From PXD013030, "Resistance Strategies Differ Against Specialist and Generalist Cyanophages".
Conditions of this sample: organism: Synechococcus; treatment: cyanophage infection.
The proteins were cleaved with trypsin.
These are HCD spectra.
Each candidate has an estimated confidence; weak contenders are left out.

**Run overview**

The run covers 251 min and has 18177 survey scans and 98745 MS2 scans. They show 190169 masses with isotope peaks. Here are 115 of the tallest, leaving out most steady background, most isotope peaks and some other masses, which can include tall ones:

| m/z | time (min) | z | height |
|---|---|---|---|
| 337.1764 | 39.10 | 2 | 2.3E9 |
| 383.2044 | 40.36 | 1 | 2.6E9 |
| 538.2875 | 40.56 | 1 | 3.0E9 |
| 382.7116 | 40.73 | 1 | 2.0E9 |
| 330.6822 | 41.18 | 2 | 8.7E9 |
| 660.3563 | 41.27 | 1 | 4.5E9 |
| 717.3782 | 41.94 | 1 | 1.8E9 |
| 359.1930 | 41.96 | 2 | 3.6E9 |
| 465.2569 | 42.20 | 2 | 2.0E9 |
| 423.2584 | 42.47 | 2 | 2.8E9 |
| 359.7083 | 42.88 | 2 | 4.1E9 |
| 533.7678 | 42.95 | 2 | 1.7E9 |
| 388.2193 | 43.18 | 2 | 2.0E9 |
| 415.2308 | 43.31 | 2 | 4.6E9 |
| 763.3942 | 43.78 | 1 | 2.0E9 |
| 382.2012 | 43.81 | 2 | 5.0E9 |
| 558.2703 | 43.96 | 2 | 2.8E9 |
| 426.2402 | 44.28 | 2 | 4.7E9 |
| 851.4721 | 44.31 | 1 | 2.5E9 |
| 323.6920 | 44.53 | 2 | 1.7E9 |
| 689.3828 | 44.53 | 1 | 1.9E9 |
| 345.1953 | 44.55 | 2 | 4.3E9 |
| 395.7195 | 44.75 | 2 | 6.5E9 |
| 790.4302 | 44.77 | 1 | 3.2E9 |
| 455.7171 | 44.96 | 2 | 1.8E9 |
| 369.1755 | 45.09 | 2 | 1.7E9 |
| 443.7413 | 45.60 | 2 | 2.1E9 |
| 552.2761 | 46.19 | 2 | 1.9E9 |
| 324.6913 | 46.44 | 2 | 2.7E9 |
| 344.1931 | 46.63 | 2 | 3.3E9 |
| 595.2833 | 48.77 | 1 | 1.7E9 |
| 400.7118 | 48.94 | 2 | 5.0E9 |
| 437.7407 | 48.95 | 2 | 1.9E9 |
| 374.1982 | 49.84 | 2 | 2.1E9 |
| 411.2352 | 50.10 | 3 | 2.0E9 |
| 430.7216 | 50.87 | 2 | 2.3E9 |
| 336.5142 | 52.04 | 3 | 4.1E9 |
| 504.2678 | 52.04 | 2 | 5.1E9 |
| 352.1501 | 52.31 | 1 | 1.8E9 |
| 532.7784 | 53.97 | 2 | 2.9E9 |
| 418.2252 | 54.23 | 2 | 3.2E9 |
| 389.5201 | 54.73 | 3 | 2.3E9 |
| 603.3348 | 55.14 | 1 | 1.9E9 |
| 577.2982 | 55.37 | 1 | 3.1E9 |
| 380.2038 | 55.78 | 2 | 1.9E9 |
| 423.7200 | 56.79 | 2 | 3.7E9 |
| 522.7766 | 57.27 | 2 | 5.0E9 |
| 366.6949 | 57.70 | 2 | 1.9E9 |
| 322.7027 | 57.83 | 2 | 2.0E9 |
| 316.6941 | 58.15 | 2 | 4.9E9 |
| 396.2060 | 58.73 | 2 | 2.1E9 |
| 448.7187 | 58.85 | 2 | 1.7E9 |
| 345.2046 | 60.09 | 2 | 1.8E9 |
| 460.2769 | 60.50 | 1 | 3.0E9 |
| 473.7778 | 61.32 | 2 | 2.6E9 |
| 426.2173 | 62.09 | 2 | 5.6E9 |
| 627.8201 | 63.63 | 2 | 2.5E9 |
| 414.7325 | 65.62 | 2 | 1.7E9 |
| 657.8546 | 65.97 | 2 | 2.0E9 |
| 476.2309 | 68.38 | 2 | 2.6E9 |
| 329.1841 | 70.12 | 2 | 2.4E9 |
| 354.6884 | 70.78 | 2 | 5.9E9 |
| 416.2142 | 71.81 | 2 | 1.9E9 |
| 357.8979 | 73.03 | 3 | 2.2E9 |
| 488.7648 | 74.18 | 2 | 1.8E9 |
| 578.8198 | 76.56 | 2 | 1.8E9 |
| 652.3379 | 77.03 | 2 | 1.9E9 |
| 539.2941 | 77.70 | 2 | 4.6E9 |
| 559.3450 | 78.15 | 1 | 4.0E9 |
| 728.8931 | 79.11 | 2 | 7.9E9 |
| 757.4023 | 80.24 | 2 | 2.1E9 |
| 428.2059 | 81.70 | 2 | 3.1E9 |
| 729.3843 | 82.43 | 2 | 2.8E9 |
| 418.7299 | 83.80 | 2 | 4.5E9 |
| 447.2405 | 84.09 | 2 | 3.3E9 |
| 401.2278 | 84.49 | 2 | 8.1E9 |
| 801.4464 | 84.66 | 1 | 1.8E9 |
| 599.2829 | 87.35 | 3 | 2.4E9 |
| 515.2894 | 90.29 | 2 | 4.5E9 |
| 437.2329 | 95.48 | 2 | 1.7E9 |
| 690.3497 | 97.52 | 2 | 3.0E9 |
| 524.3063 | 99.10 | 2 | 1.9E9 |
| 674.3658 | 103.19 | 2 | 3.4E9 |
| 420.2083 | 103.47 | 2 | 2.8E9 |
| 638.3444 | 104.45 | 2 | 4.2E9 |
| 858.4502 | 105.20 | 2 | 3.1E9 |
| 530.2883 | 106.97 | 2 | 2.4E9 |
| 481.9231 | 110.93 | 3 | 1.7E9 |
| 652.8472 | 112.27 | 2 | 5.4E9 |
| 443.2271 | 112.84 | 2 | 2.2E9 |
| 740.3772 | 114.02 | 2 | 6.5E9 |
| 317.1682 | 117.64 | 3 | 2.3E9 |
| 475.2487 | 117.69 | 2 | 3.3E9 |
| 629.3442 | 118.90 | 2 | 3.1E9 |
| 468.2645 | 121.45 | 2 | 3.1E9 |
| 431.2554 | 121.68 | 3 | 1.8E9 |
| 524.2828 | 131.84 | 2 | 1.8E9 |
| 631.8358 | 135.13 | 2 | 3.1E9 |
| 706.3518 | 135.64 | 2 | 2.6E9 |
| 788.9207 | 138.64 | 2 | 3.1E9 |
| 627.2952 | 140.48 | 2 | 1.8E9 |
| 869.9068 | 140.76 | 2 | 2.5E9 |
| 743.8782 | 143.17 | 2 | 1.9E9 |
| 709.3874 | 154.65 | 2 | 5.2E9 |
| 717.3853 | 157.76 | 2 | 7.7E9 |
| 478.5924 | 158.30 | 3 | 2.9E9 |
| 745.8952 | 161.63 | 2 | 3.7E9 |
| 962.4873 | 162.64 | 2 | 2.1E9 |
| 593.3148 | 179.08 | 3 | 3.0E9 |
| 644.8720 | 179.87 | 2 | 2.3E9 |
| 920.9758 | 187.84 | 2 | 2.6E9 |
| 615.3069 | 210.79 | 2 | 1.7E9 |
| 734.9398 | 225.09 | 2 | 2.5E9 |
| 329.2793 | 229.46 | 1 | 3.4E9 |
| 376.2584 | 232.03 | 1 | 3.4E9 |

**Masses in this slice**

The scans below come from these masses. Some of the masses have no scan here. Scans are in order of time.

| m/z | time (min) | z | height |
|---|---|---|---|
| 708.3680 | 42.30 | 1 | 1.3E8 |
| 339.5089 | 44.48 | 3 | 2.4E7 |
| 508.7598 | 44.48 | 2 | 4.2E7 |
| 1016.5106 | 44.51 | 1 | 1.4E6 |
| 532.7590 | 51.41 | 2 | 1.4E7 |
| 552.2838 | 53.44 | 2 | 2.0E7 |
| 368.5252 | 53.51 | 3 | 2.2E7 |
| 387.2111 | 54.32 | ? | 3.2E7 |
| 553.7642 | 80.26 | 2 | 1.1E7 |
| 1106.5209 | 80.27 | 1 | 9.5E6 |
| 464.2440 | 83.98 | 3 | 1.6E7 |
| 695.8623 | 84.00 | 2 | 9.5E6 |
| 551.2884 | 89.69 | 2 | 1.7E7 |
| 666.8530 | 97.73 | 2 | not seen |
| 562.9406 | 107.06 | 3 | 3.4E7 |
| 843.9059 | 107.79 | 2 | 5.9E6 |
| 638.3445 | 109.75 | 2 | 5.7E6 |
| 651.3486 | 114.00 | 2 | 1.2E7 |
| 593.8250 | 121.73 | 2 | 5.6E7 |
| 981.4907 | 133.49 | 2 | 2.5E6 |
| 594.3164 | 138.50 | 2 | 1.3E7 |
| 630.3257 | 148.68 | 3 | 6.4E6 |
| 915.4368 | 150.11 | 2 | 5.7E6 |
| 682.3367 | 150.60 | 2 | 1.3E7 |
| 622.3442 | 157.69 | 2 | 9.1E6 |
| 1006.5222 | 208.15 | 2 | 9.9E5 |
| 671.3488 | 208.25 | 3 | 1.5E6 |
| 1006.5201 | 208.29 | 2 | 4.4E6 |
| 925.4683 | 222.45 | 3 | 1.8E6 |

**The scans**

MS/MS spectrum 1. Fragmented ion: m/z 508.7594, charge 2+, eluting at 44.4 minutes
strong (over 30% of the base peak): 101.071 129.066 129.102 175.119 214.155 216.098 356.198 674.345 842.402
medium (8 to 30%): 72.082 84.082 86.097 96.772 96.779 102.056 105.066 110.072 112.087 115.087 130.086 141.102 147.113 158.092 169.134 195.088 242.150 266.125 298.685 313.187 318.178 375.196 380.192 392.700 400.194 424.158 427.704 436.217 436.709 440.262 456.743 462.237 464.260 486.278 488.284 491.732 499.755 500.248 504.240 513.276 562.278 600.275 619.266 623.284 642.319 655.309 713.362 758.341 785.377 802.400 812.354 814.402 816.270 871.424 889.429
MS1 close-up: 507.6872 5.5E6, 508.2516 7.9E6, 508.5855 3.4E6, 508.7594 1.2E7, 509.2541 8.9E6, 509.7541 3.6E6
What each peak is: 86.097: immonium L/I, 101.071: a1, 102.056: immonium E, 112.087: immonium R-NH3, 129.066: b1, 158.092: y1-NH3, 175.119: y1, 214.155: a2, 242.150: b2, 375.196: y3, 436.217: y7-NH3++, 499.755: precursor-H2O++, 500.248: precursor-NH3++, 504.240: y4, 513.276: b4, 619.266: y5, 642.319: b5, 713.362: b6, 758.341: y6-NH3, 814.402: a7, 842.402: b7, 871.424: y7-NH3
Likeliest peptide: [Carbamidomethyl]-ALRDEAER
Certainty: strong

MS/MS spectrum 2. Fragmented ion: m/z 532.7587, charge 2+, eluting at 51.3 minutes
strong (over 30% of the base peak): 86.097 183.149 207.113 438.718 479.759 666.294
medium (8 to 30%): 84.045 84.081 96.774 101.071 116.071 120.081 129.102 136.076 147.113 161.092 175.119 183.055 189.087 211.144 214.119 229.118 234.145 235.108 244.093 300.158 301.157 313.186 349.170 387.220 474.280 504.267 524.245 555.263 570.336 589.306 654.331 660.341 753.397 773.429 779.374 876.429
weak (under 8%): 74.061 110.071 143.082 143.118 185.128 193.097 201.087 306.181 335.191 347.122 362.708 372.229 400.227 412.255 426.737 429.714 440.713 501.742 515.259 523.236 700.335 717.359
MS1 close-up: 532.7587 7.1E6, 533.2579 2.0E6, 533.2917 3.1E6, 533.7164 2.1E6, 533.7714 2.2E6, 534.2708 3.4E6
What each peak is: 74.061: a1, 84.045: immonium E-H2O, 84.081: immonium K-NH3, 86.097: immonium L/I, 129.102: y1-H2O, 147.113: y1, 161.092: a2, 189.087: b2, 234.145: y2, 335.191: y3, 429.714: y8-H2O++, 438.718: y8++, 524.245: precursor-NH3++, 666.294: y6, 779.374: y7, 876.429: y8
Likeliest peptide: TSPISEDTSK
Certainty: very strong

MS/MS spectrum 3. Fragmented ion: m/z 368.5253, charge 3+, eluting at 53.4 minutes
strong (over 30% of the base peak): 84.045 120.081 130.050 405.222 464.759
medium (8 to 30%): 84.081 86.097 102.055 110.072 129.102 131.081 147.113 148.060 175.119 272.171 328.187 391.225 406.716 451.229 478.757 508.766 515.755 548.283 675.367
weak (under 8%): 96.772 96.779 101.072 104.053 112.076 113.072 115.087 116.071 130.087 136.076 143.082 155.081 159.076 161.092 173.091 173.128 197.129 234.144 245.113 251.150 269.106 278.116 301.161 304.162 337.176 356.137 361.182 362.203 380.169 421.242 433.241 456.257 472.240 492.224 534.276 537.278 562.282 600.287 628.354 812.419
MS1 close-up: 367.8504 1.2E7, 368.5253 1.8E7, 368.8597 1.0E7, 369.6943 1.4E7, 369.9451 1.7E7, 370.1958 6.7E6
What each peak is: 84.045: immonium E-H2O, 102.055: immonium E, 120.081: immonium F, 130.050: y1-H2O, 148.060: y1, 301.161: b3, 328.187: b6++, 405.222: b8++, 478.757: b9++, 508.766: y9++
Likeliest peptide: SGRPTRPGFE
Certainty: very strong

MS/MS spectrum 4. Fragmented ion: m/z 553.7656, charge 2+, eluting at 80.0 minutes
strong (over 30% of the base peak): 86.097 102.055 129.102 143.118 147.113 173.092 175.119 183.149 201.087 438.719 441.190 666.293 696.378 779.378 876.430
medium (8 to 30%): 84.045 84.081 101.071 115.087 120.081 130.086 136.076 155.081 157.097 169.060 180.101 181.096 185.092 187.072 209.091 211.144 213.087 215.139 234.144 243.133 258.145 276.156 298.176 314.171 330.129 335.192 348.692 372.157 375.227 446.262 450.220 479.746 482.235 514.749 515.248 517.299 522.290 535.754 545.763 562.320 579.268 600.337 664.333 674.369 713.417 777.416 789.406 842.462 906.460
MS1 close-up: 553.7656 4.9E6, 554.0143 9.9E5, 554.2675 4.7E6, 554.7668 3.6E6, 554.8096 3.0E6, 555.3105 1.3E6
Relative to scan 2, the neutral mass is about 42.01 Da heavier. Recurring here: scan 2's y1, y2, y3, y6, y7, y8 and y8++.
What each peak is: 84.045: immonium E-H2O, 84.081: immonium K-NH3, 86.097: immonium L/I, 102.055: immonium E, 129.102: y1-H2O, 130.086: y1-NH3, 147.113: y1, 213.087: b2-H2O, 234.144: y2, 298.176: internal-SPI, 335.192: y3, 438.719: y8++, 450.220: y4, 482.235: y9++, 579.268: y5, 666.293: y6, 779.378: y7, 876.430: y8
Likeliest peptide: [Acetyl]-TSPISEDTSK
Certainty: very strong
Further peaks fit a co-eluting peptide: AEELM[Oxidation]AAVEK, charge 2, m/z 553.78; its peaks: 201.087: b2, 276.156: y2, 330.129: b3, 375.227: y3, 446.262: y4, 517.299: y5, 664.333: y6, 777.416: y7, 906.460: y8

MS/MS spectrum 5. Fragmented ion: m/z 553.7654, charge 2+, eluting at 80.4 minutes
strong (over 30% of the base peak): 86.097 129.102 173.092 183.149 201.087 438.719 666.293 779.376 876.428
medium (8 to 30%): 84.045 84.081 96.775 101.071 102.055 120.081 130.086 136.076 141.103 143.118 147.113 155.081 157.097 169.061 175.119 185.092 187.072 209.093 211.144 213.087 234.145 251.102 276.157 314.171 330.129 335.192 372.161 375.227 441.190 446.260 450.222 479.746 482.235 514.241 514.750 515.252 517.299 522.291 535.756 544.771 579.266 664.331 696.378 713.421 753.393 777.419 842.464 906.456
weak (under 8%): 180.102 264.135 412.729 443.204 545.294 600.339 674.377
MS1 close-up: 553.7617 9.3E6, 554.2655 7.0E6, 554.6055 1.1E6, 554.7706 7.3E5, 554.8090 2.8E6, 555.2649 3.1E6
The same precursor as scan 4 and at about the same time. Shared peaks include scan 4's y3, y4, y5, y6, y7, y8, y8++ and y9++.
What each peak is: 84.045: immonium E-H2O, 84.081: immonium K-NH3, 86.097: immonium L/I, 102.055: immonium E, 129.102: y1-H2O, 130.086: y1-NH3, 147.113: y1, 213.087: b2-H2O, 234.145: y2, 335.192: y3, 438.719: y8++, 450.222: y4, 482.235: y9++, 579.266: y5, 666.293: y6, 779.376: y7, 876.428: y8
Likeliest peptide: [Acetyl]-TSPISEDTSK
Certainty: very strong
Further peaks fit a co-eluting peptide: AEELM[Oxidation]AAVEK, charge 2, m/z 553.78; its peaks: 201.087: b2, 276.157: y2, 330.129: b3, 446.260: y4, 517.299: y5, 664.331: y6, 777.419: y7, 906.456: y8

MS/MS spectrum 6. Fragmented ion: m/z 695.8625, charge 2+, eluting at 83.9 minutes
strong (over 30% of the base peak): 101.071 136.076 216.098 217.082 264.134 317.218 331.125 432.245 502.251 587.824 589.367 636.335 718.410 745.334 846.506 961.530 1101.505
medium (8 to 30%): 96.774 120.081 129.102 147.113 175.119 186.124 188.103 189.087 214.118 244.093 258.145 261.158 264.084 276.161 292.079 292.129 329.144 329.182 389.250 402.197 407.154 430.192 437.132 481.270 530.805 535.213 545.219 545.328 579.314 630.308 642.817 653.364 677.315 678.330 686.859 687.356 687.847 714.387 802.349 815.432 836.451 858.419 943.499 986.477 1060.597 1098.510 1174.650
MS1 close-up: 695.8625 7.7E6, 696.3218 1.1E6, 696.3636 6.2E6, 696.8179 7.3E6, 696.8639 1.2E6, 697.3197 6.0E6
What each peak is: 175.119: y1, 189.087: a2, 217.082: b2, 329.144: internal-NVD, 331.125: b3, 389.250: y3, 402.197: a4, 430.192: b4, 481.270: y8++, 530.805: y9++, 545.219: b5, 579.314: y10-NH3++, 587.824: y10++, 589.367: y5, 686.859: precursor-H2O++, 687.356: precursor-NH3++, 718.410: y6, 802.349: b7, 846.506: y7, 961.530: y8, 1060.597: y9, 1174.650: y10
Likeliest peptide: SENVDKESLLTR
Certainty: very strong

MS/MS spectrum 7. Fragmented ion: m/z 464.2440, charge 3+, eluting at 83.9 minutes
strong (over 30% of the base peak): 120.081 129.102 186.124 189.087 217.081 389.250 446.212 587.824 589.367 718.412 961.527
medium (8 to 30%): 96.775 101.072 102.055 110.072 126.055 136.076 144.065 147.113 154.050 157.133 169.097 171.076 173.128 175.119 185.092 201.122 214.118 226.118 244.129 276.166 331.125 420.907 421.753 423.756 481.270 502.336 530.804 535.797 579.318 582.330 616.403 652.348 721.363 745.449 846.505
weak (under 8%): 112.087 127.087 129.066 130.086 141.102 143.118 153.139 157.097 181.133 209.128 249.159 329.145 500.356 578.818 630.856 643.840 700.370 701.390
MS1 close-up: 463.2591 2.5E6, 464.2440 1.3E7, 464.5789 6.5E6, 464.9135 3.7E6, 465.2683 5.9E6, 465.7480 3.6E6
Same neutral mass as scan 6, in a different charge state and at about the same time. Recurring here: that scan's y3, y5, y6, y7, y8, y8++, y9++ and y10++.
What each peak is: 102.055: immonium E, 112.087: immonium R-NH3, 173.128: internal-SL-CO, 175.119: y1, 186.124: y3-H2O++, 189.087: a2, 201.122: internal-SL, 214.118: internal-NV, 217.081: b2, 244.129: internal-DK, 276.166: y2, 329.145: internal-NVD, 331.125: b3, 389.250: y3, 423.756: y7++, 481.270: y8++, 502.336: y4, 530.804: y9++, 578.818: y10-H2O++, 587.824: y10++, 589.367: y5, 643.840: y11-NH3++, 652.348: y11++, 701.390: y6-NH3, 718.412: y6, 846.505: y7, 961.527: y8
Likeliest peptide: SENVDKESLLTR
Certainty: very strong

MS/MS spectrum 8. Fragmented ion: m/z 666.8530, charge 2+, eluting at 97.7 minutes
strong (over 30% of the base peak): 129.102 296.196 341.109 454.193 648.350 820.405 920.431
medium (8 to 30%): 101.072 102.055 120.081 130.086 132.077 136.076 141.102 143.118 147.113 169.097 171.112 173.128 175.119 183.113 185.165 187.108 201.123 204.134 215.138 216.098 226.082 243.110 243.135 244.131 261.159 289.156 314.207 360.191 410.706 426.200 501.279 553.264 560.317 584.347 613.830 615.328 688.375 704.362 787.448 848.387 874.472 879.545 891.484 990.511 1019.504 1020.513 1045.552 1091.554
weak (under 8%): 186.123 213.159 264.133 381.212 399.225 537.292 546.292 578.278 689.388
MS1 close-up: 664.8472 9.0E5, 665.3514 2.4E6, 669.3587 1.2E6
What each peak is: 102.055: immonium E, 129.102: y1-H2O, 130.086: y1-NH3, 147.113: y1, 173.128: a2, 183.113: b2-H2O, 201.123: b2, 244.131: y2-NH3, 261.159: y2, 296.196: b3-H2O, 314.207: b3, 704.362: y6, 920.431: y8, 1019.504: y9, 1020.513: y9 13C
Likeliest peptide: VTLVSESE[Carbamidomethyl]GLNK
Certainty: moderate
Other contenders: VTLVSE[Carbamidomethyl]SEGLNK - very weak
Too few site-determining ions to place the modification firmly.

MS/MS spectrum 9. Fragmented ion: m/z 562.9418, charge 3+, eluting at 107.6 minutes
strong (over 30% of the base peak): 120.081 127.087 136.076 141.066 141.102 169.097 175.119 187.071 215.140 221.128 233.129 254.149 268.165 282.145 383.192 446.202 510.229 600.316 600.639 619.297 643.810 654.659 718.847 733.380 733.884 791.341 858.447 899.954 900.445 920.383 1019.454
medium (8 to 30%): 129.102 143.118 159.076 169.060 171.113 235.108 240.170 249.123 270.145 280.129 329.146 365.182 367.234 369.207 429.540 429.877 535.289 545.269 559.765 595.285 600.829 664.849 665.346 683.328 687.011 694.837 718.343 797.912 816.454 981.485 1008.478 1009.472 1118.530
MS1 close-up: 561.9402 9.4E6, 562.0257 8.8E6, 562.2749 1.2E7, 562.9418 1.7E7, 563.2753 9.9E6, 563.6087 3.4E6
What each peak is: 136.076: immonium Y, 159.076: a2, 169.060: b2-H2O, 175.119: y1, 187.071: b2, 268.165: internal-PAV, 270.145: internal-TPA, 282.145: b3-H2O, 367.234: internal-PAVV, 383.192: b4-H2O, 510.229: y8++, 559.765: y9++, 595.285: y10++, 619.297: y4, 643.810: y11++, 791.341: y6, 920.383: y7, 1019.454: y8, 1118.530: y9
Likeliest peptide: EGITPAVVEGDSYH[Carbamidomethyl]R
Certainty: moderate

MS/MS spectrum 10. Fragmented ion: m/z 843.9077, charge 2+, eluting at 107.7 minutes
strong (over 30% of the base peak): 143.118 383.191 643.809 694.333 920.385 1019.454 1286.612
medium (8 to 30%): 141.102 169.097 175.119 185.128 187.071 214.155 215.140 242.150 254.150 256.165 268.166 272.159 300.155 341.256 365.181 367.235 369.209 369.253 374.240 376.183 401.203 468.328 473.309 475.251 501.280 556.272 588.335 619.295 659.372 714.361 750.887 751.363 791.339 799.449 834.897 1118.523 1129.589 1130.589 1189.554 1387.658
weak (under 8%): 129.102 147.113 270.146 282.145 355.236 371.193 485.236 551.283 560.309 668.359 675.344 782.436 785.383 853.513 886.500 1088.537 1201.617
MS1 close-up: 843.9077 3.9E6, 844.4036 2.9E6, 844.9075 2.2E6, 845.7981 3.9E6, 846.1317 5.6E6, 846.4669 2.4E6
What each peak is: 141.102: internal-PA-CO, 169.097: internal-PA, 175.119: y1, 187.071: b2, 215.140: internal-IT, 268.166: internal-PAV, 270.146: internal-TPA, 272.159: a3, 282.145: b3-H2O, 300.155: b3, 367.235: internal-PAVV, 383.191: b4-H2O, 401.203: b4, 551.283: b6-H2O, 619.295: y4, 643.809: y11++, 668.359: b7, 694.333: y12++, 791.339: y6, 834.897: precursor-H2O++, 920.385: y7, 1019.454: y8, 1118.523: y9, 1189.554: y10, 1286.612: y11, 1387.658: y12
Likeliest peptide: EGITPAVVEGDSYH[Carbamidomethyl]R
Certainty: moderate

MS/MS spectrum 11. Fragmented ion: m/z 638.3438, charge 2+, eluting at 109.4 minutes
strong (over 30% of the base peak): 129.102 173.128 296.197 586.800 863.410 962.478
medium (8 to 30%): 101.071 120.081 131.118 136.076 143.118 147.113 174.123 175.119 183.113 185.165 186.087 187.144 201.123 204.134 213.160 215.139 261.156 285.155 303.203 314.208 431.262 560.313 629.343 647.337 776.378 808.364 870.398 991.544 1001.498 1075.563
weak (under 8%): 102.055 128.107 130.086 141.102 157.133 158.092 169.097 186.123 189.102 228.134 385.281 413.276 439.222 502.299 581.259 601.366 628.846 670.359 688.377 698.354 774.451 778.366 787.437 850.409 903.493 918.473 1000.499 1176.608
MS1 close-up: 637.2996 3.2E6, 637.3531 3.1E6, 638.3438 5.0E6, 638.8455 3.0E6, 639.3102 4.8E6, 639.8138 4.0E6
What each peak is: 102.055: immonium E, 129.102: y1-H2O, 130.086: y1-NH3, 147.113: y1, 173.128: a2, 183.113: b2-H2O, 185.165: internal-LV-CO, 187.144: internal-TL-CO, 201.123: b2, 213.160: internal-LV, 215.139: internal-TL, 228.134: internal-LN, 261.156: y2, 285.155: internal-GLN, 296.197: b3-H2O, 314.208: b3, 385.281: a4, 413.276: b4, 431.262: y4, 647.337: y6, 776.378: y7, 863.410: y8, 962.478: y9, 1075.563: y10, 1176.608: y11
Likeliest peptide: VTLVSESEGLNK
Certainty: very strong

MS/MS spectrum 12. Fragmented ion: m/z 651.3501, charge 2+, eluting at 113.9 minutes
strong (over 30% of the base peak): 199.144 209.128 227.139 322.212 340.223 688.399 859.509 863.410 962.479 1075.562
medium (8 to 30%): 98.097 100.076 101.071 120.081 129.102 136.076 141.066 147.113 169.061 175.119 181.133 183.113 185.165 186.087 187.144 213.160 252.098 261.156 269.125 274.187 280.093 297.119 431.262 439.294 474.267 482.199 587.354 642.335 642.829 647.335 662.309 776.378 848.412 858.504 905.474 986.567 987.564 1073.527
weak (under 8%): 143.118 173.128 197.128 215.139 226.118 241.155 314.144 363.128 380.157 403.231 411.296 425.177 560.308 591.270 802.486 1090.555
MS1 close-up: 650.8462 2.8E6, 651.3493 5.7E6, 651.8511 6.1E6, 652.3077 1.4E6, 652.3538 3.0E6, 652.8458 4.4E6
Against scan 11, this peptide measures about 26.01 Da heavier. Recurring here: that scan's y1, y2, y4, y6, y7, y8, y9 and y10. Moved by the same mass: scan 11's b2 to 227.139, b3 to 340.223, b4 to 439.294.
What each peak is: 98.097: a1, 129.102: y1-H2O, 147.113: y1, 185.165: internal-LV-CO, 187.144: internal-TL-CO, 197.128: internal-TL-H2O, 199.144: a2, 209.128: b2-H2O, 213.160: internal-LV, 215.139: internal-TL, 227.139: b2, 261.156: y2, 322.212: b3-H2O, 340.223: b3, 411.296: a4, 431.262: y4, 439.294: b4, 560.308: y5, 647.335: y6, 776.378: y7, 863.410: y8, 962.479: y9, 1075.562: y10
Likeliest peptide: [Delta:H(2)C(2)]-VTLVSESEGLNK
Certainty: strong

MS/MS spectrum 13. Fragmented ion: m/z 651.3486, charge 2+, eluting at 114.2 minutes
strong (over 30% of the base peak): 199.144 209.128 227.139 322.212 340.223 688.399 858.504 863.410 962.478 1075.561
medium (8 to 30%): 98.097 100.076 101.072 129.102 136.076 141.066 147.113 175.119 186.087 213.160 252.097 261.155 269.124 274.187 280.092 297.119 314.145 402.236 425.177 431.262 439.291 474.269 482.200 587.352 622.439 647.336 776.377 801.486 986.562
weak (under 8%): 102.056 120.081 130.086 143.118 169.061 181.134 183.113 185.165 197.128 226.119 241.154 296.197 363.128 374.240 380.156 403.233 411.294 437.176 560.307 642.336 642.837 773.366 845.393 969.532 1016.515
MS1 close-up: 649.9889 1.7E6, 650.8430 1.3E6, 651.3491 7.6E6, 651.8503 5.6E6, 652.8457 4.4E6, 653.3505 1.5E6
The same precursor as scan 12 and at about the same time. Shared peaks include that scan's y2, y4, y5, y6, y7, y8, y9 and y10.
What each peak is: 98.097: a1, 102.056: immonium E, 129.102: y1-H2O, 130.086: y1-NH3, 147.113: y1, 185.165: internal-LV-CO, 199.144: a2, 209.128: b2-H2O, 213.160: internal-LV, 227.139: b2, 261.155: y2, 322.212: b3-H2O, 340.223: b3, 374.240: y3, 411.294: a4, 431.262: y4, 439.291: b4, 560.307: y5, 642.837: precursor-NH3++, 647.336: y6, 776.377: y7, 845.393: y8-H2O, 863.410: y8, 962.478: y9, 1075.561: y10
Likeliest peptide: [Delta:H(2)C(2)]-VTLVSESEGLNK
Certainty: strong

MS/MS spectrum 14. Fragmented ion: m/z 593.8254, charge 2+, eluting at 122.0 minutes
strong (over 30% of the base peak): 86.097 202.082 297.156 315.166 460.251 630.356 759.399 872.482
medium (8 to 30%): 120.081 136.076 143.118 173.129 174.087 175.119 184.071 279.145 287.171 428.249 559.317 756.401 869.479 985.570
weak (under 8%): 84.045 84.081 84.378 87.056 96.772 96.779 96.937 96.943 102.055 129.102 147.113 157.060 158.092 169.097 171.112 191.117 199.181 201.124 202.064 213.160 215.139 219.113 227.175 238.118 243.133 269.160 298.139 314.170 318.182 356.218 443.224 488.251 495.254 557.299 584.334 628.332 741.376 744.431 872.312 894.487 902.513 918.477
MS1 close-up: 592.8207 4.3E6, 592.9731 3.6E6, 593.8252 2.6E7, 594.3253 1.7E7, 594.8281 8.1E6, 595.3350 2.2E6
What each peak is: 84.045: immonium E-H2O, 86.097: immonium L/I, 87.056: a1, 102.055: immonium E, 143.118: internal-AV-CO, 158.092: y1-NH3, 171.112: internal-AV, 173.129: internal-SI-CO, 174.087: a2, 175.119: y1, 184.071: b2-H2O, 199.181: internal-IL-CO, 201.124: internal-SI, 202.082: b2, 215.139: internal-LE-CO, 227.175: internal-IL, 243.133: internal-LE, 287.171: a3, 297.156: b3-H2O, 298.139: b3-NH3, 314.170: internal-LEA, 315.166: b3, 356.218: internal-ILE, 428.249: b4, 443.224: y4-NH3, 460.251: y4, 559.317: y5, 628.332: b6, 630.356: y6, 759.399: y7, 872.482: y8, 985.570: y9
Likeliest peptide: NSILEAVPTSR
Certainty: very strong

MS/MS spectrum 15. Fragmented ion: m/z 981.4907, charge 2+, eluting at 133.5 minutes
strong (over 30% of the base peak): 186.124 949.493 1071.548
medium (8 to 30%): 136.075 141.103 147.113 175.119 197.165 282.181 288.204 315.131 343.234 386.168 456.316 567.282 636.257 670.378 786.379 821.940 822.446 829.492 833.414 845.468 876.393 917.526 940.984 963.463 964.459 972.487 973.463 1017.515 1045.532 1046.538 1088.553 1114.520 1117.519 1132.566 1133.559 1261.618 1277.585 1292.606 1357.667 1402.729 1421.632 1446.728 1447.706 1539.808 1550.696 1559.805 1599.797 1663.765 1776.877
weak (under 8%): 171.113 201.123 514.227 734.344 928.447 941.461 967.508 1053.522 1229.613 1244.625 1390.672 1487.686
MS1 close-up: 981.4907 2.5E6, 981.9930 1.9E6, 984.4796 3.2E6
What each peak is: 175.119: y1, 186.124: b1, 282.181: b2-NH3, 288.204: y2, 670.378: b5, 845.468: y7, 928.447: b8-NH3, 949.493: precursor-CH4SO++, 972.487: precursor-H2O++, 1017.515: y9, 1053.522: b10-CH4SO, 1088.553: y10, 1117.519: b10, 1292.606: y12, 1550.696: y14, 1663.765: y15, 1776.877: y16
Likeliest peptide: [Carbamidomethyl]-KLLEEGM[Oxidation]AGDNC[Carbamidomethyl]GLLLR
Certainty: moderate
Other contenders: K[Carbamidomethyl]LLEEGM[Oxidation]AGDNC[Carbamidomethyl]GLLLR - very weak
Too few site-determining ions to place the modification firmly.

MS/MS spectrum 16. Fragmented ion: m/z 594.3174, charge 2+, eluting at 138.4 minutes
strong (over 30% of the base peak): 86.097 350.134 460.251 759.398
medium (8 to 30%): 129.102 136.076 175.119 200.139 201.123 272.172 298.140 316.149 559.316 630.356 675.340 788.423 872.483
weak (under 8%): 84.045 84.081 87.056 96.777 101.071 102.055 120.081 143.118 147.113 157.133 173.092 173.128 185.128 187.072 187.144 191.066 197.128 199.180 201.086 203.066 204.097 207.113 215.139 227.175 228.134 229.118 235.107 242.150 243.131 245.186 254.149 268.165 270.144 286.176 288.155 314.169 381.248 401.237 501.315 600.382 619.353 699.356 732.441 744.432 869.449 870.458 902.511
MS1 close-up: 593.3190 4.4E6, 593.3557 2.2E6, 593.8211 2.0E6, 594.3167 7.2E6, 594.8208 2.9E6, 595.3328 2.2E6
Compared with scan 14, this peptide measures about 0.98 Da heavier. Recurring here: that scan's y1, y4, y5, y6, y7 and y8. Moved by the same mass: that scan's b2 to 203.066, b3 to 316.149.
What each peak is: 84.045: immonium E-H2O, 86.097: immonium L/I, 102.055: immonium E, 173.092: internal-EA-CO, 173.128: internal-SI-CO, 175.119: y1, 197.128: internal-VP, 199.180: internal-IL-CO, 201.086: internal-EA, 201.123: internal-SI, 203.066: b2, 227.175: internal-IL, 268.165: internal-AVP, 288.155: a3, 298.140: b3-H2O, 314.169: internal-LEA, 316.149: b3, 460.251: y4, 559.316: y5, 630.356: y6, 759.398: y7, 872.483: y8
Likeliest peptide: N[Deamidated]SILEAVPTSR
Certainty: very strong

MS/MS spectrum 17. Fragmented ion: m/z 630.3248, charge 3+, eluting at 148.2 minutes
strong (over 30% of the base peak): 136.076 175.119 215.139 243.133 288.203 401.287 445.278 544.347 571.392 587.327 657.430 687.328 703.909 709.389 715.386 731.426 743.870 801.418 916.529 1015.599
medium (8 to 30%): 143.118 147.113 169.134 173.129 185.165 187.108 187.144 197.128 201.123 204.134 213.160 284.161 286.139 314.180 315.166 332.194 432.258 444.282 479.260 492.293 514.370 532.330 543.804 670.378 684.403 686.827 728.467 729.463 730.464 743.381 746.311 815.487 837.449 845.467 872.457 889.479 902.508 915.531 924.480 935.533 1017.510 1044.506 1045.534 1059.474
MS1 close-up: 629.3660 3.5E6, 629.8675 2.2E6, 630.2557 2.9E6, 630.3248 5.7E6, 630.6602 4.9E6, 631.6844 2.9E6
What each peak is: 169.134: b3-H2O++, 175.119: y1, 288.203: y2, 401.287: y3, 514.370: y4, 571.392: y5, 670.378: b6, 731.426: y6, 801.418: b7, 845.467: y7, 872.457: b8, 1017.510: y9, 1044.506: b10
Likeliest peptide: KLLEEGMAGDNC[Carbamidomethyl]GLLLR
Certainty: very strong

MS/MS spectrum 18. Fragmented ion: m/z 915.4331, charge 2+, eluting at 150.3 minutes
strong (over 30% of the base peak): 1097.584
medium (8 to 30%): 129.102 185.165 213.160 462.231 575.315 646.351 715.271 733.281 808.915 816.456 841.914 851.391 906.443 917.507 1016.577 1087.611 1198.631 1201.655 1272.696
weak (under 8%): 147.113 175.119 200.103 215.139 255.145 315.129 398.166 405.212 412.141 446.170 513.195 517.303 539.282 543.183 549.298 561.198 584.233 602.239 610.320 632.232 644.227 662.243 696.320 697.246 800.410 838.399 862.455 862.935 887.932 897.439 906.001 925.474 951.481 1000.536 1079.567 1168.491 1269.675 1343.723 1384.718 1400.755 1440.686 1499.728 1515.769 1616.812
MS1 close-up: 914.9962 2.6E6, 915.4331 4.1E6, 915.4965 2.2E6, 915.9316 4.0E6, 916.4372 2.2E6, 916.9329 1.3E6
What each peak is: 129.102: y1-H2O, 147.113: y1, 200.103: b3, 446.170: b5, 517.303: y5, 543.183: b6-H2O, 549.298: y11++, 561.198: b6, 632.232: b7, 715.271: b8-H2O, 733.281: b8, 816.456: y8, 851.391: y17++, 906.443: precursor-H2O++, 1000.536: y10, 1079.567: y11-H2O, 1097.584: y11, 1198.631: y12, 1269.675: y13, 1384.718: y14, 1499.728: y15
Likeliest peptide: AGAMDDATPPSDAIDAALK
Certainty: very strong

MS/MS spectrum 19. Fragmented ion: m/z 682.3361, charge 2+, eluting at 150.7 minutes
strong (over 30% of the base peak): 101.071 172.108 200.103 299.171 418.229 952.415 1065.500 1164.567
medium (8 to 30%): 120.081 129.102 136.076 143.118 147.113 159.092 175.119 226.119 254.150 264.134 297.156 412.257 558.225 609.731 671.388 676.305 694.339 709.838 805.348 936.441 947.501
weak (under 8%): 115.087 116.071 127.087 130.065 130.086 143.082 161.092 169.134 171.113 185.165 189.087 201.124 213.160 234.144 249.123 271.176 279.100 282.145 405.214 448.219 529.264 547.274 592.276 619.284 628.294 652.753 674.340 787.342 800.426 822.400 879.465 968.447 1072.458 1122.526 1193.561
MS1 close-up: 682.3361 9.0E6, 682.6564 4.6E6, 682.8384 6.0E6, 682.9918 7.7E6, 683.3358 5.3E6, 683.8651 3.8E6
What each peak is: 101.071: a1, 120.081: immonium F, 129.102: y1-H2O, 130.086: y1-NH3, 143.118: internal-AV-CO, 147.113: y1, 159.092: immonium W, 171.113: internal-AV, 172.108: a2, 185.165: internal-VL-CO, 200.103: b2, 213.160: internal-VL, 271.176: a3, 299.171: b3, 412.257: b4, 448.219: y3, 619.284: y5, 676.305: y6, 787.342: y7-H2O, 805.348: y7, 952.415: y8, 1065.500: y9, 1164.567: y10
Likeliest peptide: [Carbamidomethyl]-AAVLFEGGNWDK
Certainty: moderate

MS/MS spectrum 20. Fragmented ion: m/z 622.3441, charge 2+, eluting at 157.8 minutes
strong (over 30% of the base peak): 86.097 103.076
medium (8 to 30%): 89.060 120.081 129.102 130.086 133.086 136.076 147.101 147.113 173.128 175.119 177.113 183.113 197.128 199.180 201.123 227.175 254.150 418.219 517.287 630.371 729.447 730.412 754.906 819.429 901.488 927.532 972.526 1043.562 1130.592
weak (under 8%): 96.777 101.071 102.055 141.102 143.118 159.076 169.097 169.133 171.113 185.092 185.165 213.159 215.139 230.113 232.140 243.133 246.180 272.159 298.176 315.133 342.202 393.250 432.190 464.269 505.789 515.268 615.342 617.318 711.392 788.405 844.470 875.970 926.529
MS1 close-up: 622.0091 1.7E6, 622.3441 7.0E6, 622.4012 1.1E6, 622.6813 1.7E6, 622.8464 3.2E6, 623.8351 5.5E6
What each peak is: 86.097: immonium L/I, 159.076: internal-SA, 173.128: a2, 175.119: y1, 183.113: b2-H2O, 185.165: internal-VL-CO, 201.123: b2, 213.159: internal-VL, 230.113: internal-SAA, 232.140: y2, 254.150: b3-H2O, 272.159: b3, 418.219: y3, 517.287: y4, 630.371: y5, 729.447: y6, 844.470: y7, 901.488: y8, 972.526: y9, 1043.562: y10, 1130.592: y11
Likeliest peptide: ISAAGDVLVWGR
Certainty: very strong

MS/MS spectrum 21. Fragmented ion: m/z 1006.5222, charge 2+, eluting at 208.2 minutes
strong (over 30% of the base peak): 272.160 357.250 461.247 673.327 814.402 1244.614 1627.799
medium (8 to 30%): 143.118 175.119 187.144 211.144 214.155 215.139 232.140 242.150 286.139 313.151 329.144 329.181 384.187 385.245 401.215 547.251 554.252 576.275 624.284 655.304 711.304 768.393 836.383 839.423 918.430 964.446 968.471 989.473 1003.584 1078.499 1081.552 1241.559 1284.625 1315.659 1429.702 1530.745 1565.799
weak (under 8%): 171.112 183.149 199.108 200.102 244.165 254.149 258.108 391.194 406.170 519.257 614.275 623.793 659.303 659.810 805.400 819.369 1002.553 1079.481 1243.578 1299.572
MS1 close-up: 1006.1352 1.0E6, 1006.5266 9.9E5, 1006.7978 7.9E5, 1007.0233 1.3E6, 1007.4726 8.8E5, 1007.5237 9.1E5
What each peak is: 143.118: internal-LG-CO, 171.112: internal-LG, 183.149: internal-LP-CO, 187.144: a2, 199.108: internal-PT, 211.144: internal-LP, 215.139: b2, 244.165: a3, 254.149: b3-H2O, 272.160: b3, 313.151: internal-PTN, 357.250: a4, 384.187: internal-PTNA, 385.245: b4, 391.194: y3, 547.251: internal-PTNAY, 554.252: y4, 655.304: y5, 768.393: y6, 805.400: y14-H2O++, 814.402: y14++, 839.423: y7, 968.471: y8, 1081.552: y9, 1244.614: y10, 1315.659: y11, 1429.702: y12, 1530.745: y13, 1627.799: y14
Likeliest peptide: TLGLPTNAYIEALTYTRD
Certainty: very strong

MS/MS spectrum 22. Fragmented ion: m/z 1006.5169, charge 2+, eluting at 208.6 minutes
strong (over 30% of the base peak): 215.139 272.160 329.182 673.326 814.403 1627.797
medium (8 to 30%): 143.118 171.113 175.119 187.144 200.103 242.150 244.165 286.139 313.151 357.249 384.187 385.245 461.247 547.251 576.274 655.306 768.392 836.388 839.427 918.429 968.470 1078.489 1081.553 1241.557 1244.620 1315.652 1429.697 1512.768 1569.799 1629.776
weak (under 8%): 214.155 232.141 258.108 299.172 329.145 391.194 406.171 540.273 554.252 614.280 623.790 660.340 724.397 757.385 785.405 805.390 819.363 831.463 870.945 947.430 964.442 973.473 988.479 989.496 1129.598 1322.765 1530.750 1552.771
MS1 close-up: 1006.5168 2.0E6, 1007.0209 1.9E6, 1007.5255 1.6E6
Same precursor as scan 21 and at about the same time. Shared peaks include that scan's y8, y9, y10, y11, y12, y13, y14 and y14++.
What each peak is: 143.118: internal-LG-CO, 171.113: internal-LG, 187.144: a2, 215.139: b2, 244.165: a3, 272.160: b3, 313.151: internal-PTN, 357.249: a4, 384.187: internal-PTNA, 385.245: b4, 391.194: y3, 547.251: internal-PTNAY, 554.252: y4, 655.306: y5, 660.340: internal-PTNAYI, 768.392: y6, 805.390: y14-H2O++, 814.403: y14++, 839.427: y7, 870.945: y15++, 968.470: y8, 1081.553: y9, 1244.620: y10, 1315.652: y11, 1429.697: y12, 1530.750: y13, 1627.797: y14
Likeliest peptide: TLGLPTNAYIEALTYTRD
Certainty: very strong

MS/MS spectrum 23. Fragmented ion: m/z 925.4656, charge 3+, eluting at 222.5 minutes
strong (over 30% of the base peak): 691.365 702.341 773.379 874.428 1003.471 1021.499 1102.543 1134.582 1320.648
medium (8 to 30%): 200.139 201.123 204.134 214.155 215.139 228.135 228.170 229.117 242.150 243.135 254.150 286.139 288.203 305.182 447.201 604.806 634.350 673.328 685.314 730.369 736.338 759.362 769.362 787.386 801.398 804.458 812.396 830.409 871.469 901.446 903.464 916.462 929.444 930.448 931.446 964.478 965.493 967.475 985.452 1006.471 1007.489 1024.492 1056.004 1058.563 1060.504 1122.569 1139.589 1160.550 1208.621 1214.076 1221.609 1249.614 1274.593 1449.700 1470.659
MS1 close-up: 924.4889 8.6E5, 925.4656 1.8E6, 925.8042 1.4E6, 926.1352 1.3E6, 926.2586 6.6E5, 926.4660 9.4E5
What each peak is: 200.139: a2, 204.134: y2, 228.135: b2, 286.139: internal-VEG, 305.182: y3, 604.806: b12-H2O++, 634.350: y6, 691.365: y7, 804.458: y8, 812.396: b16-NH3++, 964.478: y9, 965.493: b9-H2O, 1021.499: y10, 1122.569: b11-NH3, 1134.582: y11, 1139.589: b11, 1208.621: b12-H2O, 1320.648: y13, 1449.700: y14
Likeliest peptide: QVVDFAHSVGVSVEGELGC[Carbamidomethyl]LGSLETGK
Certainty: strong

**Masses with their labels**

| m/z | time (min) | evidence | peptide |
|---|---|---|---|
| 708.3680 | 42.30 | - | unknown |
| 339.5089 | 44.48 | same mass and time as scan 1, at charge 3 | [Carbamidomethyl]-ALRDEAER |
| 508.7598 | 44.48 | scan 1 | [Carbamidomethyl]-ALRDEAER |
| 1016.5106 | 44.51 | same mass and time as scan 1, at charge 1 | [Carbamidomethyl]-ALRDEAER |
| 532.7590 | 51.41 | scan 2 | TSPISEDTSK |
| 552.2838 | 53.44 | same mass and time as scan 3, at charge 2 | SGRPTRPGFE |
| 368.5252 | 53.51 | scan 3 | SGRPTRPGFE |
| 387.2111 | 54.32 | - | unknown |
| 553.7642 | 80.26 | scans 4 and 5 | [Acetyl]-TSPISEDTSK |
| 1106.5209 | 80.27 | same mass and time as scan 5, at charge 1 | [Acetyl]-TSPISEDTSK |
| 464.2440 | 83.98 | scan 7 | SENVDKESLLTR |
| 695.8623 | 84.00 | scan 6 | SENVDKESLLTR |
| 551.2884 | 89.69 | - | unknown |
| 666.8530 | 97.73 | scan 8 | VTLVSESE[Carbamidomethyl]GLNK (uncertain) |
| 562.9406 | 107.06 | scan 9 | EGITPAVVEGDSYH[Carbamidomethyl]R (uncertain) |
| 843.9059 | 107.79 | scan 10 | EGITPAVVEGDSYH[Carbamidomethyl]R (uncertain) |
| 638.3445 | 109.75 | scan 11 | VTLVSESEGLNK |
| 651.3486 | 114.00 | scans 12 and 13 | [Delta:H(2)C(2)]-VTLVSESEGLNK |
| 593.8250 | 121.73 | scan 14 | NSILEAVPTSR |
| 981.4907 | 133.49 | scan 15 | [Carbamidomethyl]-KLLEEGM[Oxidation]AGDNC[Carbamidomethyl]GLLLR (site uncertain) |
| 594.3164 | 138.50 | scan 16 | N[Deamidated]SILEAVPTSR |
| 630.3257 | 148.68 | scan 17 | KLLEEGMAGDNC[Carbamidomethyl]GLLLR |
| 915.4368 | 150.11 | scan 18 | AGAMDDATPPSDAIDAALK |
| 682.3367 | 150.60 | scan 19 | [Carbamidomethyl]-AAVLFEGGNWDK (uncertain) |
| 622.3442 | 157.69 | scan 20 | ISAAGDVLVWGR |
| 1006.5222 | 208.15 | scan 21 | TLGLPTNAYIEALTYTRD |
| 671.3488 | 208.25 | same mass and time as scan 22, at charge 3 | TLGLPTNAYIEALTYTRD |
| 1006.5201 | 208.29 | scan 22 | TLGLPTNAYIEALTYTRD |
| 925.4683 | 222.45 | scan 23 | QVVDFAHSVGVSVEGELGC[Carbamidomethyl]LGSLETGK |